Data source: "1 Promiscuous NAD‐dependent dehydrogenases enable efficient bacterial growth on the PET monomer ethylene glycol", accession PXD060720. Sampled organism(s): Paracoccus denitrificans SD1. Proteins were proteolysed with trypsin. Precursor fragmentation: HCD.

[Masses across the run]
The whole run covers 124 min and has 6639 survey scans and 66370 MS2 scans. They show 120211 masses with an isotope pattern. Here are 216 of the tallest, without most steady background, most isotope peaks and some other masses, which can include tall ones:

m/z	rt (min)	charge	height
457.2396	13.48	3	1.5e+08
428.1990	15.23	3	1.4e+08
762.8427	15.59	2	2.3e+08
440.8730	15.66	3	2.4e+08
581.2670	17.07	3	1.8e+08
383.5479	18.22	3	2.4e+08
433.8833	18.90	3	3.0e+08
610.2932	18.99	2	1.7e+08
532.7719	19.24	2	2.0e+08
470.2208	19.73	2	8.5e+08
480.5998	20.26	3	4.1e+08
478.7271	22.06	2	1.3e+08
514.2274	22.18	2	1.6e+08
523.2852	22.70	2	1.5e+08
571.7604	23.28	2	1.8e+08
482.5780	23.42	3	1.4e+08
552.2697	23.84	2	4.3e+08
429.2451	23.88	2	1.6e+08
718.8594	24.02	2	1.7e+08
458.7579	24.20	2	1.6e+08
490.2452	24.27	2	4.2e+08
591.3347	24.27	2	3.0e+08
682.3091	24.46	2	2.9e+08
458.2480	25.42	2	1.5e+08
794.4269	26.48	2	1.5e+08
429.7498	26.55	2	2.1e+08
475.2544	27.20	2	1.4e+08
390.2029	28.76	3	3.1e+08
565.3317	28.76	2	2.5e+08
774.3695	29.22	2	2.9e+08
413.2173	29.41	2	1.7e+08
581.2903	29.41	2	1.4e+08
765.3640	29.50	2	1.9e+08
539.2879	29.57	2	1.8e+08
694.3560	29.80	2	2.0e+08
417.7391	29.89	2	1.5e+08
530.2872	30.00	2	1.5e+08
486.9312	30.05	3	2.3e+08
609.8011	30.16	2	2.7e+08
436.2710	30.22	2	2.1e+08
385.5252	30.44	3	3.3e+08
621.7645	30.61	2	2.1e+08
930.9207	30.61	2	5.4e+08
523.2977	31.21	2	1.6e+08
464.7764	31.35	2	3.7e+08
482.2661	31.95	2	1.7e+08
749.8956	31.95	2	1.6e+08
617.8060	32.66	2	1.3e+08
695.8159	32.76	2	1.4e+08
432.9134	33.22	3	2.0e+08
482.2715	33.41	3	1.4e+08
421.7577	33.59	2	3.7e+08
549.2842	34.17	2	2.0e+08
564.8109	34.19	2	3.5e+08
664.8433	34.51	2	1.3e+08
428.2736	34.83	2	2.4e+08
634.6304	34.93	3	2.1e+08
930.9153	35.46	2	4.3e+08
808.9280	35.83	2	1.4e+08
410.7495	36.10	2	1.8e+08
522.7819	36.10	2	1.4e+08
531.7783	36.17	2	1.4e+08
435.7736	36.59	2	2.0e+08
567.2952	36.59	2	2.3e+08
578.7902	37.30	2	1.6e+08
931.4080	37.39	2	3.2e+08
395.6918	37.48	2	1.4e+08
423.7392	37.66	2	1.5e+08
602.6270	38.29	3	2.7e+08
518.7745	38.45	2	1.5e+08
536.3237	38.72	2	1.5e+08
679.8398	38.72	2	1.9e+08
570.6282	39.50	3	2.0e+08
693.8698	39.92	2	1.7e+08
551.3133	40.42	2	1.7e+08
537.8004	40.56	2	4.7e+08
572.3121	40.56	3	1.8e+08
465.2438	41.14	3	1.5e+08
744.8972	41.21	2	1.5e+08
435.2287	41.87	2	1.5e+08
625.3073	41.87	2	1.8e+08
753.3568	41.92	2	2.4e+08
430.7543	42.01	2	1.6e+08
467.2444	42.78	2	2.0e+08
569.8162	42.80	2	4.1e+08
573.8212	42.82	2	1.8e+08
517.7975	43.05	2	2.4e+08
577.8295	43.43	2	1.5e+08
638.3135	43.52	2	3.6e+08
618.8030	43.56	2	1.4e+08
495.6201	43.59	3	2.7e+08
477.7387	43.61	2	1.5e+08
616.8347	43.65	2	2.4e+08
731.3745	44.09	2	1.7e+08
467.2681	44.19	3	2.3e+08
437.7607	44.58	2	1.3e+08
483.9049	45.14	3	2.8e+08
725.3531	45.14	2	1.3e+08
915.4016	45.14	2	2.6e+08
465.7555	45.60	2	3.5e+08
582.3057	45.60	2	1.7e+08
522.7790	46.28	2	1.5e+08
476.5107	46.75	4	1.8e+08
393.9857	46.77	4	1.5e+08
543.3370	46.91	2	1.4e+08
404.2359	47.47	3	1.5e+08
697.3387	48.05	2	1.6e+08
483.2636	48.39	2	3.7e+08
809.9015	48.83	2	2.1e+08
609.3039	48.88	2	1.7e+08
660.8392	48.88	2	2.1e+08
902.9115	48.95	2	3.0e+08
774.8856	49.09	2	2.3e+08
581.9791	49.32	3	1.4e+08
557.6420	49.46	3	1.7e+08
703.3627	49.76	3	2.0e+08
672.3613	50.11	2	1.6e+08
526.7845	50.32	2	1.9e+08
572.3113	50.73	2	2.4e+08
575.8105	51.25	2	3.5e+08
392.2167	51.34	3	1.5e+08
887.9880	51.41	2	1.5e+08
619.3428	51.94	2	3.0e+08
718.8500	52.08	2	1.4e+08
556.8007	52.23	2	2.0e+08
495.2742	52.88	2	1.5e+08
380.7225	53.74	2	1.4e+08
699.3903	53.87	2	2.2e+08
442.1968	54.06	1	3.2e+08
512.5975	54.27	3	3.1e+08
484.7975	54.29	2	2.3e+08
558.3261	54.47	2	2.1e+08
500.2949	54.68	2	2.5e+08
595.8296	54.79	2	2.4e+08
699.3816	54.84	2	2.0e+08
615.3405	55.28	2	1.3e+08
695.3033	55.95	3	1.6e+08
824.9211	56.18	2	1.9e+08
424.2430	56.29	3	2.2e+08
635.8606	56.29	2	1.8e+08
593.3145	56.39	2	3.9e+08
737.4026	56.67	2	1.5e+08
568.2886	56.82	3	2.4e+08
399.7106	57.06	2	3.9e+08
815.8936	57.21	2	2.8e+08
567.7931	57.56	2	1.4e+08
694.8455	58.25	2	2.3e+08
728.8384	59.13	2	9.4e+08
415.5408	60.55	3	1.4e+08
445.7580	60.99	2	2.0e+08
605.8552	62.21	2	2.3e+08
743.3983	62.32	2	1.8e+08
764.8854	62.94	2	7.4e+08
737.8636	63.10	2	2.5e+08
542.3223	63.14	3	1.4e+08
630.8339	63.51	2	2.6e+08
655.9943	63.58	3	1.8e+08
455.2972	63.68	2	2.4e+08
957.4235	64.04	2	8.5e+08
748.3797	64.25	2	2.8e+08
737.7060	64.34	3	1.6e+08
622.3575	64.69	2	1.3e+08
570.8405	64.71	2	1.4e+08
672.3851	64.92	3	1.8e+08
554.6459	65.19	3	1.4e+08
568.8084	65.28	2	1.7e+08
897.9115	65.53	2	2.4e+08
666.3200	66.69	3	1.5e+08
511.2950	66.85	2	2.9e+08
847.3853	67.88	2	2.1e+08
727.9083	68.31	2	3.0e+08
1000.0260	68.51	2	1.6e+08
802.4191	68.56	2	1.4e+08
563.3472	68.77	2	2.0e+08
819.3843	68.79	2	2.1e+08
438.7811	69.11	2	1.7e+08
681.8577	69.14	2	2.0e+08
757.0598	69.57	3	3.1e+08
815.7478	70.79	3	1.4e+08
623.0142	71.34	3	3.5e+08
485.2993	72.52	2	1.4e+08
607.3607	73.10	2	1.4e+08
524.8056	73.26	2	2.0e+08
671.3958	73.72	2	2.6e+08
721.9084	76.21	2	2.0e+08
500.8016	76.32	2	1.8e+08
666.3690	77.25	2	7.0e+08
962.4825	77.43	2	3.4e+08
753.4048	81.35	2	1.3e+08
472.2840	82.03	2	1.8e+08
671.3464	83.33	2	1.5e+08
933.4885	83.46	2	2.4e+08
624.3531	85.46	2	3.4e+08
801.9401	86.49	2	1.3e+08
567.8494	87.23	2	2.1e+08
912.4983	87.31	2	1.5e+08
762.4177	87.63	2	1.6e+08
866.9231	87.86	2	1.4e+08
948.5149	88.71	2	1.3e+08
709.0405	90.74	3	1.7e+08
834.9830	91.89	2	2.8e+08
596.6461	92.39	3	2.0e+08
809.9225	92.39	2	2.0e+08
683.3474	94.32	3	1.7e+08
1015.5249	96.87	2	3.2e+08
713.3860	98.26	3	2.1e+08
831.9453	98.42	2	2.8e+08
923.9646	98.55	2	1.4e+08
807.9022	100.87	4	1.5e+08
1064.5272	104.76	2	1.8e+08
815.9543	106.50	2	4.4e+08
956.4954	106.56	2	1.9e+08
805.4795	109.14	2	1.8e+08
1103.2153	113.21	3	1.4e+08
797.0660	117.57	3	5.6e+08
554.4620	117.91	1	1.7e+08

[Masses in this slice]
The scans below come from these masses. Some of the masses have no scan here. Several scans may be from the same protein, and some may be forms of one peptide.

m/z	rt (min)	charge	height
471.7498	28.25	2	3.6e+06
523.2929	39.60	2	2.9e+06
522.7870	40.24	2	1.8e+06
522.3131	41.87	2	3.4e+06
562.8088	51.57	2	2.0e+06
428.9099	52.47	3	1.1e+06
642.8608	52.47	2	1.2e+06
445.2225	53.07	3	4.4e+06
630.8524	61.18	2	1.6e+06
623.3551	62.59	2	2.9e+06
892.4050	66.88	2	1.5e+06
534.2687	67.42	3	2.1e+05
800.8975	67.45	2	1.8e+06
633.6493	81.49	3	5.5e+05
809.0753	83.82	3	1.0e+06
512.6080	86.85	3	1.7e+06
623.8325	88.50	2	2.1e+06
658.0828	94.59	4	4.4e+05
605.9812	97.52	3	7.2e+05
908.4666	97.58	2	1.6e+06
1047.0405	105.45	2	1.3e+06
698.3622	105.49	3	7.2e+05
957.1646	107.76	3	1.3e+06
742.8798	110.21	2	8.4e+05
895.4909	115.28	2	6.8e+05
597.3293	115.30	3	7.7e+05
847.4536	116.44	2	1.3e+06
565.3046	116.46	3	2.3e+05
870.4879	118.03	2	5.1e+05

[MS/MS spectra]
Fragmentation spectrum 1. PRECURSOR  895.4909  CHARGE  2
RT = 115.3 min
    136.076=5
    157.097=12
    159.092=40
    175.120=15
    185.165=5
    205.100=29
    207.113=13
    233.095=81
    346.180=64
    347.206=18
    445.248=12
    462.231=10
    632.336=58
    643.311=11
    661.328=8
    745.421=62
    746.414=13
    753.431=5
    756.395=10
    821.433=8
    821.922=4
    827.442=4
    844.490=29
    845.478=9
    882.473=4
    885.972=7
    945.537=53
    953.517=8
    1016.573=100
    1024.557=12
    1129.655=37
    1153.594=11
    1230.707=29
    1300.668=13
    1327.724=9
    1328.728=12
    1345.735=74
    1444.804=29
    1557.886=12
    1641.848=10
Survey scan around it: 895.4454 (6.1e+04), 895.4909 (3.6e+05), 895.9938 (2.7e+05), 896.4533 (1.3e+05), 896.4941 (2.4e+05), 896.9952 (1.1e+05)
Annotated peaks:
175.12 y1
347.21 y3
462.23 y4
632.34 y6
745.42 y7
844.49 y8
945.54 y9
1016.57 y10
1129.66 y11
1230.71 y12
1345.74 y13
1444.80 y14
1557.89 y15
233.10 b2
346.18 b3
445.25 b4
661.33 b6
1327.72 y13-H2O
643.31 b6-H2O
756.40 b7-H2O
827.44 b8-H2O
205.10 a2
1328.73 y13-H2O+i
First choice: TMLVDTLATVLGLDTAR
Assignment confidence: 0.99
Source protein: ATPase associated with various cellular activities, AAA_3 (Pden_3901, A1B8X3)
Likely interfering peptide: SFWTYLNEPMLFEAAENTLHLR, charge 3, m/z 894.77; its peaks: y8 953.52, y9 1024.56, y10 1153.59, y11 1300.67, y14 1641.85

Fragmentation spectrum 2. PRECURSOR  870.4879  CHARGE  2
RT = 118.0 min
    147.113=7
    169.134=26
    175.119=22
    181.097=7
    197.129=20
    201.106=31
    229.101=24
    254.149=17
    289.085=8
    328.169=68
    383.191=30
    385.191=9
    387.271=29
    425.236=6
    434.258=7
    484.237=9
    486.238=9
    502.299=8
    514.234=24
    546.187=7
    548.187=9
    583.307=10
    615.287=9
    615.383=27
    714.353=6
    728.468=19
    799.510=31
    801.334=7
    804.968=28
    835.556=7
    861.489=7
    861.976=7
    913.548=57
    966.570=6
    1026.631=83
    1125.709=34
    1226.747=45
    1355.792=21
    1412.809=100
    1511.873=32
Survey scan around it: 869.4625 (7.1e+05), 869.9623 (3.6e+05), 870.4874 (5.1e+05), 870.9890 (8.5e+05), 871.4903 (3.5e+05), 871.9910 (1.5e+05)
Annotated peaks:
175.12 y1
387.27 y3
502.30 y4
615.38 y5
728.47 y6
799.51 y7
913.55 y8
1026.63 y9
1125.71 y10
1226.75 y11
1355.79 y12
1412.81 y13
1511.87 y14
804.97 y15^2
229.10 b2
328.17 b3
385.19 b4
514.23 b5
615.29 b6
714.35 b7
201.11 a2
486.24 a5
861.49 parent-H2O^2
861.98 parent-NH3^2
169.13 int. PV-CO
197.13 int. PV
254.15 int. PVG
383.19 int. PVGE
484.24 int. PVGET
583.31 int. PVGETV
First choice: MPVGETVLNAILDLVR
Assignment confidence: 0.99
Source protein: ATPase associated with various cellular activities, AAA_3 (Pden_3901, A1B8X3)

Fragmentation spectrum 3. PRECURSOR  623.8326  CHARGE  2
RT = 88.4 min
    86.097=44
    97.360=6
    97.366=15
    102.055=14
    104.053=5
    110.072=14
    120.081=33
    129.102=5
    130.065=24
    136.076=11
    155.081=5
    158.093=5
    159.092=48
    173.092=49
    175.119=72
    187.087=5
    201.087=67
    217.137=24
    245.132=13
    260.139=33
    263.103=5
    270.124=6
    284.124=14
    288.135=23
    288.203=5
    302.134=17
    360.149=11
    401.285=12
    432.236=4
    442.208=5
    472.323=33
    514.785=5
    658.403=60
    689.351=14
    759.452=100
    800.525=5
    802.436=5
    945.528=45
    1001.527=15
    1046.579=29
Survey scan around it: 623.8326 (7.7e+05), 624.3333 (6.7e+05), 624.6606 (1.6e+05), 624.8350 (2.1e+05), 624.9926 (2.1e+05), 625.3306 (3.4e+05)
Annotated peaks:
175.12 y1
288.20 y2
401.29 y3
472.32 y4
658.40 y5
759.45 y6
945.53 y7
1046.58 y8
201.09 b2
302.13 b3
158.09 y1-NH3
514.79 y8-H2O^2
284.12 b3-H2O
173.09 a2
260.14 int. TW-CO
270.12 int. TW-H2O
288.14 int. TW
86.10 Imm-L/I
102.06 Imm-E
159.09 Imm-W
First choice: AETWTWALLR
Assignment confidence: 0.99
Source protein: Mur ligase (Pden_2410, A1B4Q4)

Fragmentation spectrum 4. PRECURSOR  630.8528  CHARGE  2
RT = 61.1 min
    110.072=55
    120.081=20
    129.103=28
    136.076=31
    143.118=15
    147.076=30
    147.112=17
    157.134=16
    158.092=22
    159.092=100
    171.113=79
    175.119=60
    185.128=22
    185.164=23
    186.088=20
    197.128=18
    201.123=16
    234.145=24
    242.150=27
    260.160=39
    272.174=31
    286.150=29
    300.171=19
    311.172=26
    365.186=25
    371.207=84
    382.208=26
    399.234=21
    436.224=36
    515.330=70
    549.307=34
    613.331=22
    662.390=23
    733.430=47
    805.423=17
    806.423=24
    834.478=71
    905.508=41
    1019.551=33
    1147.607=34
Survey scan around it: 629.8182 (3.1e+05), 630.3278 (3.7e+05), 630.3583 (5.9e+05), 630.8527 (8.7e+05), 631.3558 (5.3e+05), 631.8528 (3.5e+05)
Annotated peaks:
147.11 y1
234.15 y2
365.19 y3
436.22 y4
549.31 y5
662.39 y6
733.43 y7
834.48 y8
905.51 y9
1019.55 y10
1147.61 y12
171.11 b2
242.15 b3
129.10 y1-H2O
143.12 a2
First choice: LGANATAILAMSK
Assignment confidence: 0.99
Source protein: Mur ligase (Pden_2410, A1B4Q4)

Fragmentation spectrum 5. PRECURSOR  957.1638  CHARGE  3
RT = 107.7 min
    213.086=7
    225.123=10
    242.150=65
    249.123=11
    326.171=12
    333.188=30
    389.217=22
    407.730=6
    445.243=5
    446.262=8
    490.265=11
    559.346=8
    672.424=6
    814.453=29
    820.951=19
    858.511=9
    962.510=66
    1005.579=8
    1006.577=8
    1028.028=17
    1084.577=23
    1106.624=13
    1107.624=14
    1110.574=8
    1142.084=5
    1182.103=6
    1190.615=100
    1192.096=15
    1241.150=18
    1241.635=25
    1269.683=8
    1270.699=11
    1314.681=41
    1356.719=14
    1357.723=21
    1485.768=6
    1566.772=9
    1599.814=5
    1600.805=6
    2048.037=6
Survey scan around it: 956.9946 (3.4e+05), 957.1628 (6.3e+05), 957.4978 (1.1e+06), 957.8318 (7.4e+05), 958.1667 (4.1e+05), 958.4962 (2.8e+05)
Annotated peaks:
333.19 y3
814.45 y7
407.73 y7^2
1357.72 y12
820.95 y15^2
962.51 y18^2
1028.03 y19^2
1084.58 y20^2
1142.08 y21^2
1190.62 y22^2
1241.15 y23^2
1314.68 y24^2
242.15 b2
389.22 b3
490.27 b4
1599.81 b15
1182.10 y22-NH3^2
225.12 b2-NH3
213.09 int. PD
249.12 int. FT
326.17 int. PDL
1600.81 b15+i
First choice: IQFTPDLMPADILGSEVLDIRPDGTR
Assignment confidence: 0.90
Source protein: ATPase associated with various cellular activities, AAA_3 (Pden_3901, A1B8X3)
Likely interfering peptide: LAENQSYTFWLLDAIK, charge 2, m/z 956.50; its peaks: y4 446.26, y5 559.35, y6 672.42, y7 858.51, y8 1005.58, y9 1106.62, y10 1269.68, y11 1356.72

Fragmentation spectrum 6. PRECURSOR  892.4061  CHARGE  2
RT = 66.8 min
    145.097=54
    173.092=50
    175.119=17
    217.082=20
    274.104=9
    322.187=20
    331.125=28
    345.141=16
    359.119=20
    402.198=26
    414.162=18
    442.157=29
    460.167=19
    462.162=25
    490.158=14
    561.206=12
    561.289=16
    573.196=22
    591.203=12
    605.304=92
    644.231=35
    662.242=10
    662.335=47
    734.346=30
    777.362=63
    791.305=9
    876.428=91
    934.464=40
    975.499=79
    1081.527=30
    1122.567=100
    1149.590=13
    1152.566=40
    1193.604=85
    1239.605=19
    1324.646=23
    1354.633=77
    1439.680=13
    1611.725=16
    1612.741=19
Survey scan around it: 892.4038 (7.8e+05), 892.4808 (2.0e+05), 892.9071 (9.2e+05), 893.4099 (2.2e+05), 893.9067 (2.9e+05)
Annotated peaks:
561.29 y5
662.34 y6
777.36 y7
876.43 y8
975.50 y9
1122.57 y10
1193.60 y11
1324.65 y12
1439.68 y13
1611.73 y15
173.09 b2
345.14 b4
460.17 b5
591.20 b6
662.24 b7
442.16 b5-H2O
573.20 b6-H2O
644.23 b7-H2O
791.31 b8-H2O
145.10 a2
217.08 int. DT
274.10 int. DTG
359.12 int. AGDD
1612.74 y15+i
First choice: TAGDDMAFVVDTGDEIK
Assignment confidence: 0.99
Source protein: Mur ligase (Pden_2410, A1B4Q4)

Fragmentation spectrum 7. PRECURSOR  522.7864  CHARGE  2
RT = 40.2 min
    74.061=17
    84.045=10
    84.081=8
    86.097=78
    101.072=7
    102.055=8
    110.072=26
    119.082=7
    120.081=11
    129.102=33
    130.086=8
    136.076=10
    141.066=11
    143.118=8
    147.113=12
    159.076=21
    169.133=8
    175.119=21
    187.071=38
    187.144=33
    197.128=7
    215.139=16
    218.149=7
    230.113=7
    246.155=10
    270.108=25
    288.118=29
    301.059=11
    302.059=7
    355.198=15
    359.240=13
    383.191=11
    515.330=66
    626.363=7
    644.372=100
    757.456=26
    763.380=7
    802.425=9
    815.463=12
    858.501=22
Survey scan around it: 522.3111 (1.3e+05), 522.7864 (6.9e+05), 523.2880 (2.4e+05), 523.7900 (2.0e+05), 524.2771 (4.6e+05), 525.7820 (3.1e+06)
Annotated peaks:
175.12 y1
246.16 y2
359.24 y3
515.33 y5
644.37 y6
757.46 y7
858.50 y8
187.07 b2
288.12 b3
626.36 y6-H2O
270.11 b3-H2O
383.19 b4-H2O
159.08 a2
187.14 int. TI-CO
197.13 int. TI-H2O
215.14 int. TI
74.06 Imm-T
84.05 Imm-E-H2O
86.10 Imm-L/I
102.06 Imm-E
First choice: GETIEGVIAR
Assignment confidence: 0.99
Source protein: ATPase associated with various cellular activities, AAA_3 (Pden_3901, A1B8X3)

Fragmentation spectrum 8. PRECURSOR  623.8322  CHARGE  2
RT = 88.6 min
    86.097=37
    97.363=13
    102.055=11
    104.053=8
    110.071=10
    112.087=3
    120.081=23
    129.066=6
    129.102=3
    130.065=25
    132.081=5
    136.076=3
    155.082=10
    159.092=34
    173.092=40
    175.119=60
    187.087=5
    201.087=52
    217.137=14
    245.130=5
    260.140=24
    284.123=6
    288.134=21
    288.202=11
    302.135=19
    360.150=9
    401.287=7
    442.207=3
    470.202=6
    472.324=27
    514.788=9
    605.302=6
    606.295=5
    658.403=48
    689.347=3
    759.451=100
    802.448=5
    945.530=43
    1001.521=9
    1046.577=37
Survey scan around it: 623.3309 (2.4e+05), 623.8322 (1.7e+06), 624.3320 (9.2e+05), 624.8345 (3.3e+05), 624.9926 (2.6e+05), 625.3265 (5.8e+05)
The same precursor as scan 3 and at about the same time. The peaks in common include scan 3's y1, y2, y3, y4, y5, y6, y7 and y8.
Annotated peaks:
175.12 y1
288.20 y2
401.29 y3
472.32 y4
658.40 y5
759.45 y6
945.53 y7
1046.58 y8
201.09 b2
302.14 b3
514.79 y8-H2O^2
284.12 b3-H2O
470.20 b4-H2O
173.09 a2
260.14 int. TW-CO
288.13 int. TW
86.10 Imm-L/I
102.06 Imm-E
112.09 Imm-R-NH3
159.09 Imm-W
First choice: AETWTWALLR
Assignment confidence: 0.99
Source protein: Mur ligase (Pden_2410, A1B4Q4)

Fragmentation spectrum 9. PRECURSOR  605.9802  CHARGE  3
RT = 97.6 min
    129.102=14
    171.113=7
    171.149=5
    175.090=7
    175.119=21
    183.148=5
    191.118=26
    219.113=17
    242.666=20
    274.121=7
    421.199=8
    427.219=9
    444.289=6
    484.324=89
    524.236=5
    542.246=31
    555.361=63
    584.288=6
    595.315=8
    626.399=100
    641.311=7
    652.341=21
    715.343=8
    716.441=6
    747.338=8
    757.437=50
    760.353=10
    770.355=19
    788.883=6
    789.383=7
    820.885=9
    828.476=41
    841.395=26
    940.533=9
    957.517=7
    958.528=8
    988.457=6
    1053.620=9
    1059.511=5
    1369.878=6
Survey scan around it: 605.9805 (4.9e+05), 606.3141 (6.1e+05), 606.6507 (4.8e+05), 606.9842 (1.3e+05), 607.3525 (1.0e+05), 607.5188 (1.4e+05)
Annotated peaks:
175.12 y1
484.32 y4
242.67 y4^2
555.36 y5
626.40 y6
757.44 y7
828.48 y8
957.52 y9
219.11 b2
760.35 b7
988.46 b9
191.12 a2
274.12 int. AMA
427.22 int. PTLD
542.25 int. PTLDD
641.31 int. PTLDDV
958.53 y9+i
First choice: FAPTLDDVEAMAAPVLR
Assignment confidence: 0.99
Source protein: ATPase associated with various cellular activities, AAA_3 (Pden_3901, A1B8X3)

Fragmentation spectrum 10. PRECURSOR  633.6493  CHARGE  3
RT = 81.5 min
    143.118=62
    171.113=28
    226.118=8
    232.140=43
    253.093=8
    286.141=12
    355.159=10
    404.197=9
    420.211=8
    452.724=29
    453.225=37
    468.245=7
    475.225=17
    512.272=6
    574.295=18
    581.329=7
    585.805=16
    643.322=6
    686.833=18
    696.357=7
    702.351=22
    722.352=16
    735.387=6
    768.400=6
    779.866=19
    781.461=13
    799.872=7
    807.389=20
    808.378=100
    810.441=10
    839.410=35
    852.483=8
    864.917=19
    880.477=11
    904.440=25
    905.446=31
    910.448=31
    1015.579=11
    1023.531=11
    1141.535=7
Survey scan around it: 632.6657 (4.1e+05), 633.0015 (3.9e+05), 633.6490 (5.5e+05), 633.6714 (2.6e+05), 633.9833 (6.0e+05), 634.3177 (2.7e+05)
Annotated peaks:
232.14 y2
475.23 y5
574.30 y6
702.35 y7
839.41 y8
420.21 y8^2
910.45 y9
1023.53 y10
512.27 y10^2
585.81 y11^2
643.32 y12^2
686.83 y13^2
722.35 y14^2
779.87 y15^2
808.38 y16^2
864.92 y17^2
171.11 b2
799.87 y16-NH3^2
143.12 a2
286.14 int. IGD
First choice: GIIGDASDFLAHQVGADGR
Assignment confidence: 0.99
Source protein: Mur ligase (Pden_2410, A1B4Q4)
Likely interfering peptide: IPQELLDALPPAEAYEK, charge 3, m/z 633.00; its peaks: b4 468.25, b5 581.33, y7 807.39, b8 880.48, y8 904.44

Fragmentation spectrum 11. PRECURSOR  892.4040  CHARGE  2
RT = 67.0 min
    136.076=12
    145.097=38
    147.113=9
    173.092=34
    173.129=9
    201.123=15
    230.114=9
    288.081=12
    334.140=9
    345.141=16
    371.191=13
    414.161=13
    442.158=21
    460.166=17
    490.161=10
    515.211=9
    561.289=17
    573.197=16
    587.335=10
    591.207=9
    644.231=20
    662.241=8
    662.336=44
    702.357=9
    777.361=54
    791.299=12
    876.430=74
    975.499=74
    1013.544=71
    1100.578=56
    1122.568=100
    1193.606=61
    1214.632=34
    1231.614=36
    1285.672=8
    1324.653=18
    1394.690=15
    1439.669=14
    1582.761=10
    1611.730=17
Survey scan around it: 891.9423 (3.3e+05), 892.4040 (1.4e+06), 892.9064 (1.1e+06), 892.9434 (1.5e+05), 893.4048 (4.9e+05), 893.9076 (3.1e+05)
The same precursor as scan 6 and at about the same time. Shared peaks include that scan's y7, y8, y9, y10, y11, y12, y13 and y15.
Annotated peaks:
147.11 y1
561.29 y5
662.34 y6
777.36 y7
876.43 y8
975.50 y9
1122.57 y10
1193.61 y11
1324.65 y12
1439.67 y13
1611.73 y15
173.09 b2
230.11 b3
345.14 b4
460.17 b5
591.21 b6
662.24 b7
442.16 b5-H2O
573.20 b6-H2O
644.23 b7-H2O
791.30 b8-H2O
145.10 a2
288.08 int. GDD
First choice: TAGDDMAFVVDTGDEIK
Assignment confidence: 0.99
Source protein: Mur ligase (Pden_2410, A1B4Q4)

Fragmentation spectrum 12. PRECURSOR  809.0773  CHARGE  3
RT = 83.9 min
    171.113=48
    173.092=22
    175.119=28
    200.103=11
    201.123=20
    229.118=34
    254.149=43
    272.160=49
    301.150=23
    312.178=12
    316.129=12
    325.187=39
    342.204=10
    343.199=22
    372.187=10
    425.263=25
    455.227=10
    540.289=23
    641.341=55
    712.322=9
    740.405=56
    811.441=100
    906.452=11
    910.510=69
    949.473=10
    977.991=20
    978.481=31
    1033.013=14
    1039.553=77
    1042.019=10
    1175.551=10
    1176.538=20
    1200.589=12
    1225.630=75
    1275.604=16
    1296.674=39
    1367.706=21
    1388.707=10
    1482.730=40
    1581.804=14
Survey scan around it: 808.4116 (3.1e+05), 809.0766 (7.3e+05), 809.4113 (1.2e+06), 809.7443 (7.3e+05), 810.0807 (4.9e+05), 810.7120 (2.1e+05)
Annotated peaks:
175.12 y1
312.18 y2
425.26 y3
540.29 y4
641.34 y5
740.41 y6
811.44 y7
910.51 y8
1039.55 y9
1225.63 y10
1296.67 y11
1367.71 y12
1482.73 y13
1581.80 y14
949.47 y18^2
977.99 y19^2
1042.02 y20^2
171.11 b2
272.16 b3
343.20 b4
1200.59 b14
1033.01 y20-H2O^2
254.15 b3-H2O
325.19 b4-H2O
173.09 int. TA
200.10 int. AQ
201.12 int. VT
229.12 int. EV
301.15 int. TAQ
316.13 int. WE
First choice: AVTAQGSGATVDAAWEVAVTDLHR
Assignment confidence: 0.99
Source protein: Mur ligase (Pden_2410, A1B4Q4)

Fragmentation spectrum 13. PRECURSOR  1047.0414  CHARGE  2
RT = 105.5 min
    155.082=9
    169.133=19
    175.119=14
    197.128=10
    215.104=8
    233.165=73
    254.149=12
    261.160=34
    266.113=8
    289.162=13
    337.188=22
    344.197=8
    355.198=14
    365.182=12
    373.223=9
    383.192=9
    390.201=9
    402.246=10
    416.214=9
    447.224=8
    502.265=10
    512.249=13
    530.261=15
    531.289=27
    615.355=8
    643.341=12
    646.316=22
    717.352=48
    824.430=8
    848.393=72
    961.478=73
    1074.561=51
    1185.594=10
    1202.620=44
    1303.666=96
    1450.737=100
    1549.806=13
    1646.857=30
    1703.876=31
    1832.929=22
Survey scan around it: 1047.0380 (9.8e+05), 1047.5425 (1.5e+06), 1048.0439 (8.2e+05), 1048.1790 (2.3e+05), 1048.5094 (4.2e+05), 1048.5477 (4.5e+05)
Annotated peaks:
175.12 y1
289.16 y2
402.25 y3
531.29 y4
646.32 y5
717.35 y6
848.39 y7
961.48 y8
1074.56 y9
1202.62 y10
1303.67 y11
1450.74 y12
1549.81 y13
1646.86 y14
1703.88 y15
1832.93 y16
261.16 b2
390.20 b3
447.22 b4
643.34 b6
1185.59 y10-NH3
233.17 a2
155.08 int. GP
169.13 int. PV-CO
197.13 int. PV
254.15 int. GPV
344.20 int. PVF
383.19 int. EGPV
First choice: FIEGPVFTQLLMADEINR
Assignment confidence: 0.99
Source protein: ATPase associated with various cellular activities, AAA_3 (Pden_3901, A1B8X3)

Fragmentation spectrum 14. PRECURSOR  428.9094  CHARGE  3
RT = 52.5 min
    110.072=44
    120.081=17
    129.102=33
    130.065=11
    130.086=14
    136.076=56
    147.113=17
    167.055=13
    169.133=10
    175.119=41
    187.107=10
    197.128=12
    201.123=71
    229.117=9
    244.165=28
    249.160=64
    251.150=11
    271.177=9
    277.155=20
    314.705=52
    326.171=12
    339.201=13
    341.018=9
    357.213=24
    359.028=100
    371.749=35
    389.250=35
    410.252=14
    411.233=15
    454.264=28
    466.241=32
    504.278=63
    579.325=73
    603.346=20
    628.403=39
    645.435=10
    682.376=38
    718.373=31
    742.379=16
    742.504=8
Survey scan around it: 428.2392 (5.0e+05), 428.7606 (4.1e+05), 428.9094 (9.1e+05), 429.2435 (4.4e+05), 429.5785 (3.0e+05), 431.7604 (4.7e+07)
Annotated peaks:
175.12 y1
389.25 y3
504.28 y4
603.35 y5
718.37 y6
357.21 b3
454.26 b4
682.38 b6
271.18 y2-NH3
339.20 b3-H2O
326.17 int. IDP
First choice: KIDPLDVDTLR
Assignment confidence: 0.99
Source protein: Mur ligase (Pden_2410, A1B4Q4)

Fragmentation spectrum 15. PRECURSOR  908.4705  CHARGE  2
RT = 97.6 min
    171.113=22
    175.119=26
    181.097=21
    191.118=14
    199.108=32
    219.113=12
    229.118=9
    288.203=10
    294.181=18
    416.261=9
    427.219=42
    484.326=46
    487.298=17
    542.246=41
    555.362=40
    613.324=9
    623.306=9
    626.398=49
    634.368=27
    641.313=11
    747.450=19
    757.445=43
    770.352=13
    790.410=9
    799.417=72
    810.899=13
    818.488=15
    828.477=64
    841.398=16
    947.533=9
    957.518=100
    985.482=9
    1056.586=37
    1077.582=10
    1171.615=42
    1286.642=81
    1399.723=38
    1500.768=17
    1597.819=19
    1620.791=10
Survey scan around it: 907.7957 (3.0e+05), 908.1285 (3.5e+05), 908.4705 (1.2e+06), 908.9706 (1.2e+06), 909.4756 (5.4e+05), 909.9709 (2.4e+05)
Same neutral mass as scan 9, at another charge and at about the same time. Shared peaks include scan 9's b2, y1, y4, y5, y6, y7, y8 and y9.
Annotated peaks:
175.12 y1
288.20 y2
484.33 y4
555.36 y5
626.40 y6
757.45 y7
828.48 y8
957.52 y9
1056.59 y10
1171.62 y11
1286.64 y12
1399.72 y13
1500.77 y14
1597.82 y15
799.42 y15^2
219.11 b2
790.41 y15-H2O^2
191.12 a2
171.11 int. PT-CO
181.10 int. PT-H2O
199.11 int. PT
229.12 int. LD
427.22 int. PTLD
542.25 int. PTLDD
641.31 int. PTLDDV
First choice: FAPTLDDVEAMAAPVLR
Assignment confidence: 0.99
Source protein: ATPase associated with various cellular activities, AAA_3 (Pden_3901, A1B8X3)

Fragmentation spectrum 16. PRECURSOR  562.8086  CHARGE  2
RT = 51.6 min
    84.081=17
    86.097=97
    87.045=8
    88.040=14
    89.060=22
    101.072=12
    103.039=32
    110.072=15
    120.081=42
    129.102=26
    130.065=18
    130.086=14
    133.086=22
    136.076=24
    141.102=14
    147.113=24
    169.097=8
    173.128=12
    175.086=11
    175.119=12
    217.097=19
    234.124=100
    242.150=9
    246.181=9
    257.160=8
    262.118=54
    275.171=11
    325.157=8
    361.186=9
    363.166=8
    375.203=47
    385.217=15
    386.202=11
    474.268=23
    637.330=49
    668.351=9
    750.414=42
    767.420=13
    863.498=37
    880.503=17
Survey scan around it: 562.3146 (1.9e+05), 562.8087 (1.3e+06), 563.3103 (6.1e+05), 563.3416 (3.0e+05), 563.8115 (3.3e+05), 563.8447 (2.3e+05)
Annotated peaks:
147.11 y1
275.17 y2
474.27 y4
637.33 y5
750.41 y6
863.50 y7
262.12 b2
375.20 b3
129.10 y1-H2O
130.09 y1-NH3
257.16 y2-H2O
385.22 y3-H2O
386.20 y3-NH3
234.12 a2
363.17 int. YAQ
84.08 Imm-K-NH3
86.10 Imm-L/I
101.07 Imm-Q
120.08 Imm-F
136.08 Imm-Y
First choice: NFLIYAQQK
Assignment confidence: 0.99
Source protein: Mur ligase (Pden_2410, A1B4Q4)

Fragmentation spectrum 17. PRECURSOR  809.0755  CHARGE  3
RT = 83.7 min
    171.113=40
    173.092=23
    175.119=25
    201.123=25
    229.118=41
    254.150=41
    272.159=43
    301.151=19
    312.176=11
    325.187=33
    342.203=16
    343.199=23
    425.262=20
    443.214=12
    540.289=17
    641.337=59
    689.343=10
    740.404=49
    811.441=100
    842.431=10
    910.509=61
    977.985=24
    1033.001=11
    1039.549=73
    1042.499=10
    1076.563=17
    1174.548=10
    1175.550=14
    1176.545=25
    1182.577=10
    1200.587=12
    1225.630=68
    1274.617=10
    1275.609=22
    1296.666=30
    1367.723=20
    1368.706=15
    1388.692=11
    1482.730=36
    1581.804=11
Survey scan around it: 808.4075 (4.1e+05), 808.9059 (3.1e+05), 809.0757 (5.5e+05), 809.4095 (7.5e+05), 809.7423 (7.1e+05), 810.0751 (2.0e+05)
The same precursor as scan 12 and at about the same time. Shared peaks include that scan's y7, y8, y9, y10, y11, y13, y14 and y19^2.
Annotated peaks:
175.12 y1
312.18 y2
425.26 y3
540.29 y4
641.34 y5
740.40 y6
811.44 y7
910.51 y8
1039.55 y9
1225.63 y10
1296.67 y11
1482.73 y13
1581.80 y14
977.99 y19^2
171.11 b2
272.16 b3
343.20 b4
1200.59 b14
1033.00 y20-H2O^2
254.15 b3-H2O
325.19 b4-H2O
1182.58 b14-H2O
173.09 int. TA
201.12 int. VT
229.12 int. EV
301.15 int. TAQ
First choice: AVTAQGSGATVDAAWEVAVTDLHR
Assignment confidence: 0.99
Source protein: Mur ligase (Pden_2410, A1B4Q4)

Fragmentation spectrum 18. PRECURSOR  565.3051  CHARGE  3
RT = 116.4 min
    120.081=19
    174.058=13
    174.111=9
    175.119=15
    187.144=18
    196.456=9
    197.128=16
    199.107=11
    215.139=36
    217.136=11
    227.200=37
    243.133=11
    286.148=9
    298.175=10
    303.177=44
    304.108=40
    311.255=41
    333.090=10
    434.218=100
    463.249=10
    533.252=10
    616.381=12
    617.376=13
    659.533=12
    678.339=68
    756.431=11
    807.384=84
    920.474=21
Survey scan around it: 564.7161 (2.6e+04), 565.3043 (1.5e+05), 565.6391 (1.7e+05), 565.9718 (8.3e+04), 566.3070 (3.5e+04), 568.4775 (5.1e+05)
Annotated peaks:
175.12 y1
303.18 y3
434.22 y4
678.34 y6
807.38 y7
920.47 y8
215.14 b2
463.25 b4
286.15 y3-NH3
197.13 b2-H2O
298.18 b3-H2O
756.43 b7-H2O
187.14 a2
199.11 int. PT
243.13 int. LE
120.08 Imm-F
First choice: ITTFPTLLELMMAGR
Assignment confidence: 0.99
Source protein: Mur ligase (Pden_2410, A1B4Q4)

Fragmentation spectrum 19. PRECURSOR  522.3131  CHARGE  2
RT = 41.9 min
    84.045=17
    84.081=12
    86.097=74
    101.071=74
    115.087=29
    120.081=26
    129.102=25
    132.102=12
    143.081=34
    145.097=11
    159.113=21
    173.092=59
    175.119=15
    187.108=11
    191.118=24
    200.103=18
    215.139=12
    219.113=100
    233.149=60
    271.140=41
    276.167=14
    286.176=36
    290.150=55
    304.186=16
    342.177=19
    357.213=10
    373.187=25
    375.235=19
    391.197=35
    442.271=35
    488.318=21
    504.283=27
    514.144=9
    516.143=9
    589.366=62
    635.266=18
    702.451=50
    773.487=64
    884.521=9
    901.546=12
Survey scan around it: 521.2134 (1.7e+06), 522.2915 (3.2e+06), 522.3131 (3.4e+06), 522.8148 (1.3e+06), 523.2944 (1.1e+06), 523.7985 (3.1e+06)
Annotated peaks:
175.12 y1
276.17 y2
375.24 y3
488.32 y4
589.37 y5
702.45 y6
773.49 y7
901.55 y8
143.08 b2
271.14 b3
342.18 b4
884.52 y8-NH3
442.27 y8-H2O^2
115.09 a2
200.10 int. AQ
215.14 int. LT
286.18 int. ALT
84.05 Imm-Q-NH3
86.10 Imm-L/I
101.07 Imm-Q
First choice: AAQALTLVTR
Assignment confidence: 0.99
Source protein: ATPase associated with various cellular activities, AAA_3 (Pden_3901, A1B8X3)

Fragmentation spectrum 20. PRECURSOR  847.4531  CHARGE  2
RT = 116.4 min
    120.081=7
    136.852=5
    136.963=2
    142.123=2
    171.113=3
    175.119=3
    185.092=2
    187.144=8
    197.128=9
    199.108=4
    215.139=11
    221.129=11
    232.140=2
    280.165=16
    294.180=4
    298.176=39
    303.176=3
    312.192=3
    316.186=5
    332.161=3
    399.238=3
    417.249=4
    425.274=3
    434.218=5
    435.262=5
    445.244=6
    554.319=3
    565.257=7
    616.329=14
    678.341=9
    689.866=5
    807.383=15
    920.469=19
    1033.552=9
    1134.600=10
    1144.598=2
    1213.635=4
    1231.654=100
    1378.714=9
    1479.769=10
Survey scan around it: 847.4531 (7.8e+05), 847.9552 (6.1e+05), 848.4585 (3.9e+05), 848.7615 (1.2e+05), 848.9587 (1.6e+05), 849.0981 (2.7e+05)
The same neutral mass as scan 18, in a different charge state and at about the same time. Shared peaks include that scan's b2, y1, y3, y4, y6, y7 and y8.
Annotated peaks:
175.12 y1
232.14 y2
303.18 y3
434.22 y4
565.26 y5
678.34 y6
807.38 y7
920.47 y8
1033.55 y9
1134.60 y10
1231.65 y11
616.33 y11^2
1378.71 y12
689.87 y12^2
1479.77 y13
215.14 b2
316.19 b3
1213.64 y11-H2O
197.13 b2-H2O
298.18 b3-H2O
445.24 b4-H2O
187.14 a2
171.11 int. PT-CO
199.11 int. PT
294.18 int. PTL-H2O
312.19 int. PTL
425.27 int. PTLL
554.32 int. PTLLE
120.08 Imm-F
First choice: ITTFPTLLELMMAGR
Assignment confidence: 0.99
Source protein: Mur ligase (Pden_2410, A1B4Q4)

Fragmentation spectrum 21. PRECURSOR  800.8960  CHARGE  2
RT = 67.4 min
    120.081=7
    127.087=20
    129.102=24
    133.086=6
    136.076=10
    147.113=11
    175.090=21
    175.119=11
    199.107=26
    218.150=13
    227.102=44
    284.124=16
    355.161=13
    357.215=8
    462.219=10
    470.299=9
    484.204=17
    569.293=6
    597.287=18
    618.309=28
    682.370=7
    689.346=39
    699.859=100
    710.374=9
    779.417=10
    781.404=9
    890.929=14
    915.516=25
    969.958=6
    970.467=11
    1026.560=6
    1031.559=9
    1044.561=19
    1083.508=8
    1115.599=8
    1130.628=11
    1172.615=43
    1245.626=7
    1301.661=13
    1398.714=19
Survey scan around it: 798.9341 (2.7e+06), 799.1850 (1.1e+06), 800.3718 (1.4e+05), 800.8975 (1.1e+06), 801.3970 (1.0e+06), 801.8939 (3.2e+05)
Annotated peaks:
147.11 y1
218.15 y2
462.22 y4
618.31 y6
689.35 y7
915.52 y9
1044.56 y10
1115.60 y11
1172.62 y12
1301.66 y13
1398.71 y14
699.86 y14^2
129.10 y1-H2O
175.09 a2
199.11 int. PE-CO
227.10 int. PE
284.12 int. PEG
355.16 int. PEGA
484.20 int. PEGAE
597.29 int. PEGAEL
First choice: AMPEGAELLAGVDEAK
Assignment confidence: 0.99
Source protein: Mur ligase (Pden_2410, A1B4Q4)

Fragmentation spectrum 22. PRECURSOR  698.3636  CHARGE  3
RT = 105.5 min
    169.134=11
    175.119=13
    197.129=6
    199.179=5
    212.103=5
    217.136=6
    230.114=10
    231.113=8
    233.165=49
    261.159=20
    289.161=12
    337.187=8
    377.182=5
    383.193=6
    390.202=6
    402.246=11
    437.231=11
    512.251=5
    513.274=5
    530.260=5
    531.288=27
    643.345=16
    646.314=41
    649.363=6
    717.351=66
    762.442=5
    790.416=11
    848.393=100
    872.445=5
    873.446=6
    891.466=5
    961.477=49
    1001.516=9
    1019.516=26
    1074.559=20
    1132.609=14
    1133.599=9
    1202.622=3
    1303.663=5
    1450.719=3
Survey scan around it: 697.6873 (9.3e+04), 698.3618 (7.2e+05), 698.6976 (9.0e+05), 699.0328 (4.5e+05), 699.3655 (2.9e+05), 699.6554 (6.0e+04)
Same neutral mass as scan 13, at another charge and at about the same time. The peaks in common include that scan's y4, y5, y6, y7, y8, y9, y10 and y11.
Annotated peaks:
175.12 y1
289.16 y2
402.25 y3
531.29 y4
646.31 y5
717.35 y6
848.39 y7
961.48 y8
1074.56 y9
1202.62 y10
1303.66 y11
261.16 b2
390.20 b3
643.35 b6
790.42 b7
891.47 b8
1019.52 b9
1132.61 b10
513.27 y4-H2O
873.45 b8-H2O
1001.52 b9-H2O
233.17 a2
169.13 int. PV-CO
197.13 int. PV
212.10 int. TQ-H2O
230.11 int. TQ
377.18 int. FTQ
383.19 int. EGPV
First choice: FIEGPVFTQLLMADEINR
Assignment confidence: 0.99
Source protein: ATPase associated with various cellular activities, AAA_3 (Pden_3901, A1B8X3)

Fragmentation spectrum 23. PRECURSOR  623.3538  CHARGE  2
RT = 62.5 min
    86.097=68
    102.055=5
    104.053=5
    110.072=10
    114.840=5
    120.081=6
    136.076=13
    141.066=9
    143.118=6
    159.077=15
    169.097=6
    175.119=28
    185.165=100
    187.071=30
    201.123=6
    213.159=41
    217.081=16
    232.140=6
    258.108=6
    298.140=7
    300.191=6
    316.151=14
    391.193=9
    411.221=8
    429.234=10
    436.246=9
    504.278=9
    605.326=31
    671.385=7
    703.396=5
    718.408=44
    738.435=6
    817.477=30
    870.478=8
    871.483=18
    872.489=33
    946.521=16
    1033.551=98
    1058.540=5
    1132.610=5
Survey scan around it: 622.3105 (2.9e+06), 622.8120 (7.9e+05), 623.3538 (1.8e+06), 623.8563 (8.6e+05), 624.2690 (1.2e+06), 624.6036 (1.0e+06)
Annotated peaks:
175.12 y1
391.19 y3
504.28 y4
605.33 y5
718.41 y6
817.48 y7
946.52 y8
1033.55 y9
1132.61 y10
213.16 b2
300.19 b3
429.23 b4
411.22 b4-H2O
185.17 a2
217.08 int. SE
298.14 int. VSE-H2O
316.15 int. VSE
86.10 Imm-L/I
102.06 Imm-E
First choice: LVSEVLTLTDR
Assignment confidence: 0.99
Source protein: ATPase associated with various cellular activities, AAA_3 (Pden_3901, A1B8X3)

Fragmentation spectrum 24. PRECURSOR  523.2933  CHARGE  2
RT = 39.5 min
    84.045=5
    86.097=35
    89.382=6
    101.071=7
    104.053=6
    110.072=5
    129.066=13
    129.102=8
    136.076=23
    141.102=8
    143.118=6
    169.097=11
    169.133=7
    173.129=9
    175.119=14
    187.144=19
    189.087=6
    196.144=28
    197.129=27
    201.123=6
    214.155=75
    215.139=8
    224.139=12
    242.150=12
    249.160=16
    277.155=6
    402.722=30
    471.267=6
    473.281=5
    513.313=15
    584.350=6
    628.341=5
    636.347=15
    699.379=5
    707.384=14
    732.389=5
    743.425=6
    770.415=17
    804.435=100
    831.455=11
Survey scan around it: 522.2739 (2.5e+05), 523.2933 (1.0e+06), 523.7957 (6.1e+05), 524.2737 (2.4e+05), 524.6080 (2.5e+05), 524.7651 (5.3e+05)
Annotated peaks:
175.12 y1
473.28 y4
636.35 y5
707.38 y6
804.44 y7
402.72 y7^2
242.15 b2
224.14 b2-H2O
101.07 a1
214.16 a2
141.10 int. PA-CO
169.10 int. PA
84.05 Imm-Q-NH3
86.10 Imm-L/I
136.08 Imm-Y
First choice: QIPAYNALR
Assignment confidence: 0.99
Source protein: Mur ligase (Pden_2410, A1B4Q4)

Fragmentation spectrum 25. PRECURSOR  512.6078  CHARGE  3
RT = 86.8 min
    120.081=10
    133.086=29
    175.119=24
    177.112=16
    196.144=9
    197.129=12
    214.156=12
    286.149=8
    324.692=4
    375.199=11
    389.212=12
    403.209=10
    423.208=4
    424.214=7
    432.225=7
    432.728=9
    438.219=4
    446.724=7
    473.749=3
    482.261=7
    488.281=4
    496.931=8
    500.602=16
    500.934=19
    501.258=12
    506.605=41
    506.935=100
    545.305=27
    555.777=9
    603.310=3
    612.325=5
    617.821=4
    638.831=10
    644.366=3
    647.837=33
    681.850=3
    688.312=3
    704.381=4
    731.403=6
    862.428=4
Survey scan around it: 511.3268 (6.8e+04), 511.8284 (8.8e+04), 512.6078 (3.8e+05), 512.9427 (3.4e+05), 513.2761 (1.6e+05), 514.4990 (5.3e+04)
Annotated peaks: -
First choice: no reliable match

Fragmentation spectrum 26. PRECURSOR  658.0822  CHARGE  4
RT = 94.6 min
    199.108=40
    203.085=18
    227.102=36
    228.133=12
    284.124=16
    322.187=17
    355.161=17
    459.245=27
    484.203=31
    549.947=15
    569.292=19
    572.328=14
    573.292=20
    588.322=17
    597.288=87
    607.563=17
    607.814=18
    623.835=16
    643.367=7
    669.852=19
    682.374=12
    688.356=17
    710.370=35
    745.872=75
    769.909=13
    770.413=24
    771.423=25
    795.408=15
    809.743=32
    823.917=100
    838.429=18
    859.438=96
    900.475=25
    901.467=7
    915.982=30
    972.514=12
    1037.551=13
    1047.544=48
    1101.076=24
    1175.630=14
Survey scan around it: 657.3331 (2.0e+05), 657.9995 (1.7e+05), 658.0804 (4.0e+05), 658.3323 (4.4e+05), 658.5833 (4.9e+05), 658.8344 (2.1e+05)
Annotated peaks:
322.19 y2
459.25 y3
572.33 y4
643.37 y5
771.42 y6
900.48 y7
1047.54 y8
1175.63 y9
588.32 y9^2
623.84 y10^2
688.36 y11^2
745.87 y12^2
795.41 y13^2
823.92 y14^2
859.44 y15^2
573.29 y15^3
915.98 y16^2
972.51 y17^2
1101.08 y20^2
809.74 y22^3
607.56 y22^4
203.09 b2
199.11 int. PE-CO
227.10 int. PE
228.13 int. AGV
284.12 int. PEG
355.16 int. PEGA
484.20 int. PEGAE
597.29 int. PEGAEL
607.81 y22^4+i
First choice: AMPEGAELLAGVDEAKFEQALHFR
Assignment confidence: 0.99
Source protein: Mur ligase (Pden_2410, A1B4Q4)

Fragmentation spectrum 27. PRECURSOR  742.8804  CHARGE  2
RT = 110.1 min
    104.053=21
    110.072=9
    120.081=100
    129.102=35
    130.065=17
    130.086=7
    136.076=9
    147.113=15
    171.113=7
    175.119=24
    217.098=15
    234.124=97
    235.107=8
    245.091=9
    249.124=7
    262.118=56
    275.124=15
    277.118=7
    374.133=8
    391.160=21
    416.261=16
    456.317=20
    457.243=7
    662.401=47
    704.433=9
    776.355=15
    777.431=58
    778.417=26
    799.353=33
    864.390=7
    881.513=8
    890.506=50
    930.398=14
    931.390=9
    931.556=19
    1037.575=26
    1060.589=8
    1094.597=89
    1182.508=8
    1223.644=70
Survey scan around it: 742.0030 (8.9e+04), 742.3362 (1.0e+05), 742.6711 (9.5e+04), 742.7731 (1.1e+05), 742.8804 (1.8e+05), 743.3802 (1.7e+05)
Annotated peaks:
175.12 y1
416.26 y3
662.40 y5
777.43 y6
890.51 y7
1037.58 y8
1094.60 y9
1223.64 y10
262.12 b2
391.16 b3
245.09 b2-NH3
374.13 b3-NH3
234.12 a2
249.12 int. FE-CO
277.12 int. FE
120.08 Imm-F
First choice: NFEGFLDFVLQR
Assignment confidence: 0.99
Source protein: Mur ligase (Pden_2410, A1B4Q4)

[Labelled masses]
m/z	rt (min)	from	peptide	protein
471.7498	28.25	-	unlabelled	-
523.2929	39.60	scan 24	QIPAYNALR	Mur ligase (A1B4Q4)
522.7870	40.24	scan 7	GETIEGVIAR	ATPase associated with various cellular activities, AAA_3 (A1B8X3)
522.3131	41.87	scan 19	AAQALTLVTR	ATPase associated with various cellular activities, AAA_3 (A1B8X3)
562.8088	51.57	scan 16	NFLIYAQQK	Mur ligase (A1B4Q4)
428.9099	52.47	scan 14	KIDPLDVDTLR	Mur ligase (A1B4Q4)
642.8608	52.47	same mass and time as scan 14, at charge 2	KIDPLDVDTLR	Mur ligase (A1B4Q4)
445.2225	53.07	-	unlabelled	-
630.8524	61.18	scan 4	LGANATAILAMSK	Mur ligase (A1B4Q4)
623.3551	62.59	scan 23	LVSEVLTLTDR	ATPase associated with various cellular activities, AAA_3 (A1B8X3)
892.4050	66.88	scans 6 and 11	TAGDDMAFVVDTGDEIK	Mur ligase (A1B4Q4)
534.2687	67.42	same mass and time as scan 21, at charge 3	AMPEGAELLAGVDEAK	Mur ligase (A1B4Q4)
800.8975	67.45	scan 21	AMPEGAELLAGVDEAK	Mur ligase (A1B4Q4)
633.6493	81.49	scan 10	GIIGDASDFLAHQVGADGR	Mur ligase (A1B4Q4)
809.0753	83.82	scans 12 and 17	AVTAQGSGATVDAAWEVAVTDLHR	Mur ligase (A1B4Q4)
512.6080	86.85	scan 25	unlabelled	-
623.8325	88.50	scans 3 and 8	AETWTWALLR	Mur ligase (A1B4Q4)
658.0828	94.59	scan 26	AMPEGAELLAGVDEAKFEQALHFR	Mur ligase (A1B4Q4)
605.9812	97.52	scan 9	FAPTLDDVEAMAAPVLR	ATPase associated with various cellular activities, AAA_3 (A1B8X3)
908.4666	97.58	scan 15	FAPTLDDVEAMAAPVLR	ATPase associated with various cellular activities, AAA_3 (A1B8X3)
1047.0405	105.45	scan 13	FIEGPVFTQLLMADEINR	ATPase associated with various cellular activities, AAA_3 (A1B8X3)
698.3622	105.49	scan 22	FIEGPVFTQLLMADEINR	ATPase associated with various cellular activities, AAA_3 (A1B8X3)
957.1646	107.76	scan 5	IQFTPDLMPADILGSEVLDIRPDGTR	ATPase associated with various cellular activities, AAA_3 (A1B8X3)
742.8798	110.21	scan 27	NFEGFLDFVLQR	Mur ligase (A1B4Q4)
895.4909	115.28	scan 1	TMLVDTLATVLGLDTAR	ATPase associated with various cellular activities, AAA_3 (A1B8X3)
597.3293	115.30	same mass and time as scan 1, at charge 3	TMLVDTLATVLGLDTAR	ATPase associated with various cellular activities, AAA_3 (A1B8X3)
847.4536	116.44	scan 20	ITTFPTLLELMMAGR	Mur ligase (A1B4Q4)
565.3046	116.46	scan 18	ITTFPTLLELMMAGR	Mur ligase (A1B4Q4)
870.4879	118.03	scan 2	MPVGETVLNAILDLVR	ATPase associated with various cellular activities, AAA_3 (A1B8X3)

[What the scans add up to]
- Scans 1, 2, 5, 7, 9, 13, 15, 19, 22 and 23: 8 peptides of ATPase associated with various cellular activities, AAA_3 (Pden_3901, A1B8X3). These scans cover residues 7-17, 60-102, 106-123, 227-242, 267-276, 285-301 and 314-323 of its 333 residues.
- Scans 3, 4, 6, 8, 10, 11, 12, 14, 16, 17, 18, 20, 21, 24, 26 and 27: 12 peptides of Mur ligase (Pden_2410, A1B4Q4). These scans cover residues 59-82, 102-111, 162-170, 215-244, 256-264, 302-331, 449-475 and 483-506 of its 574 residues.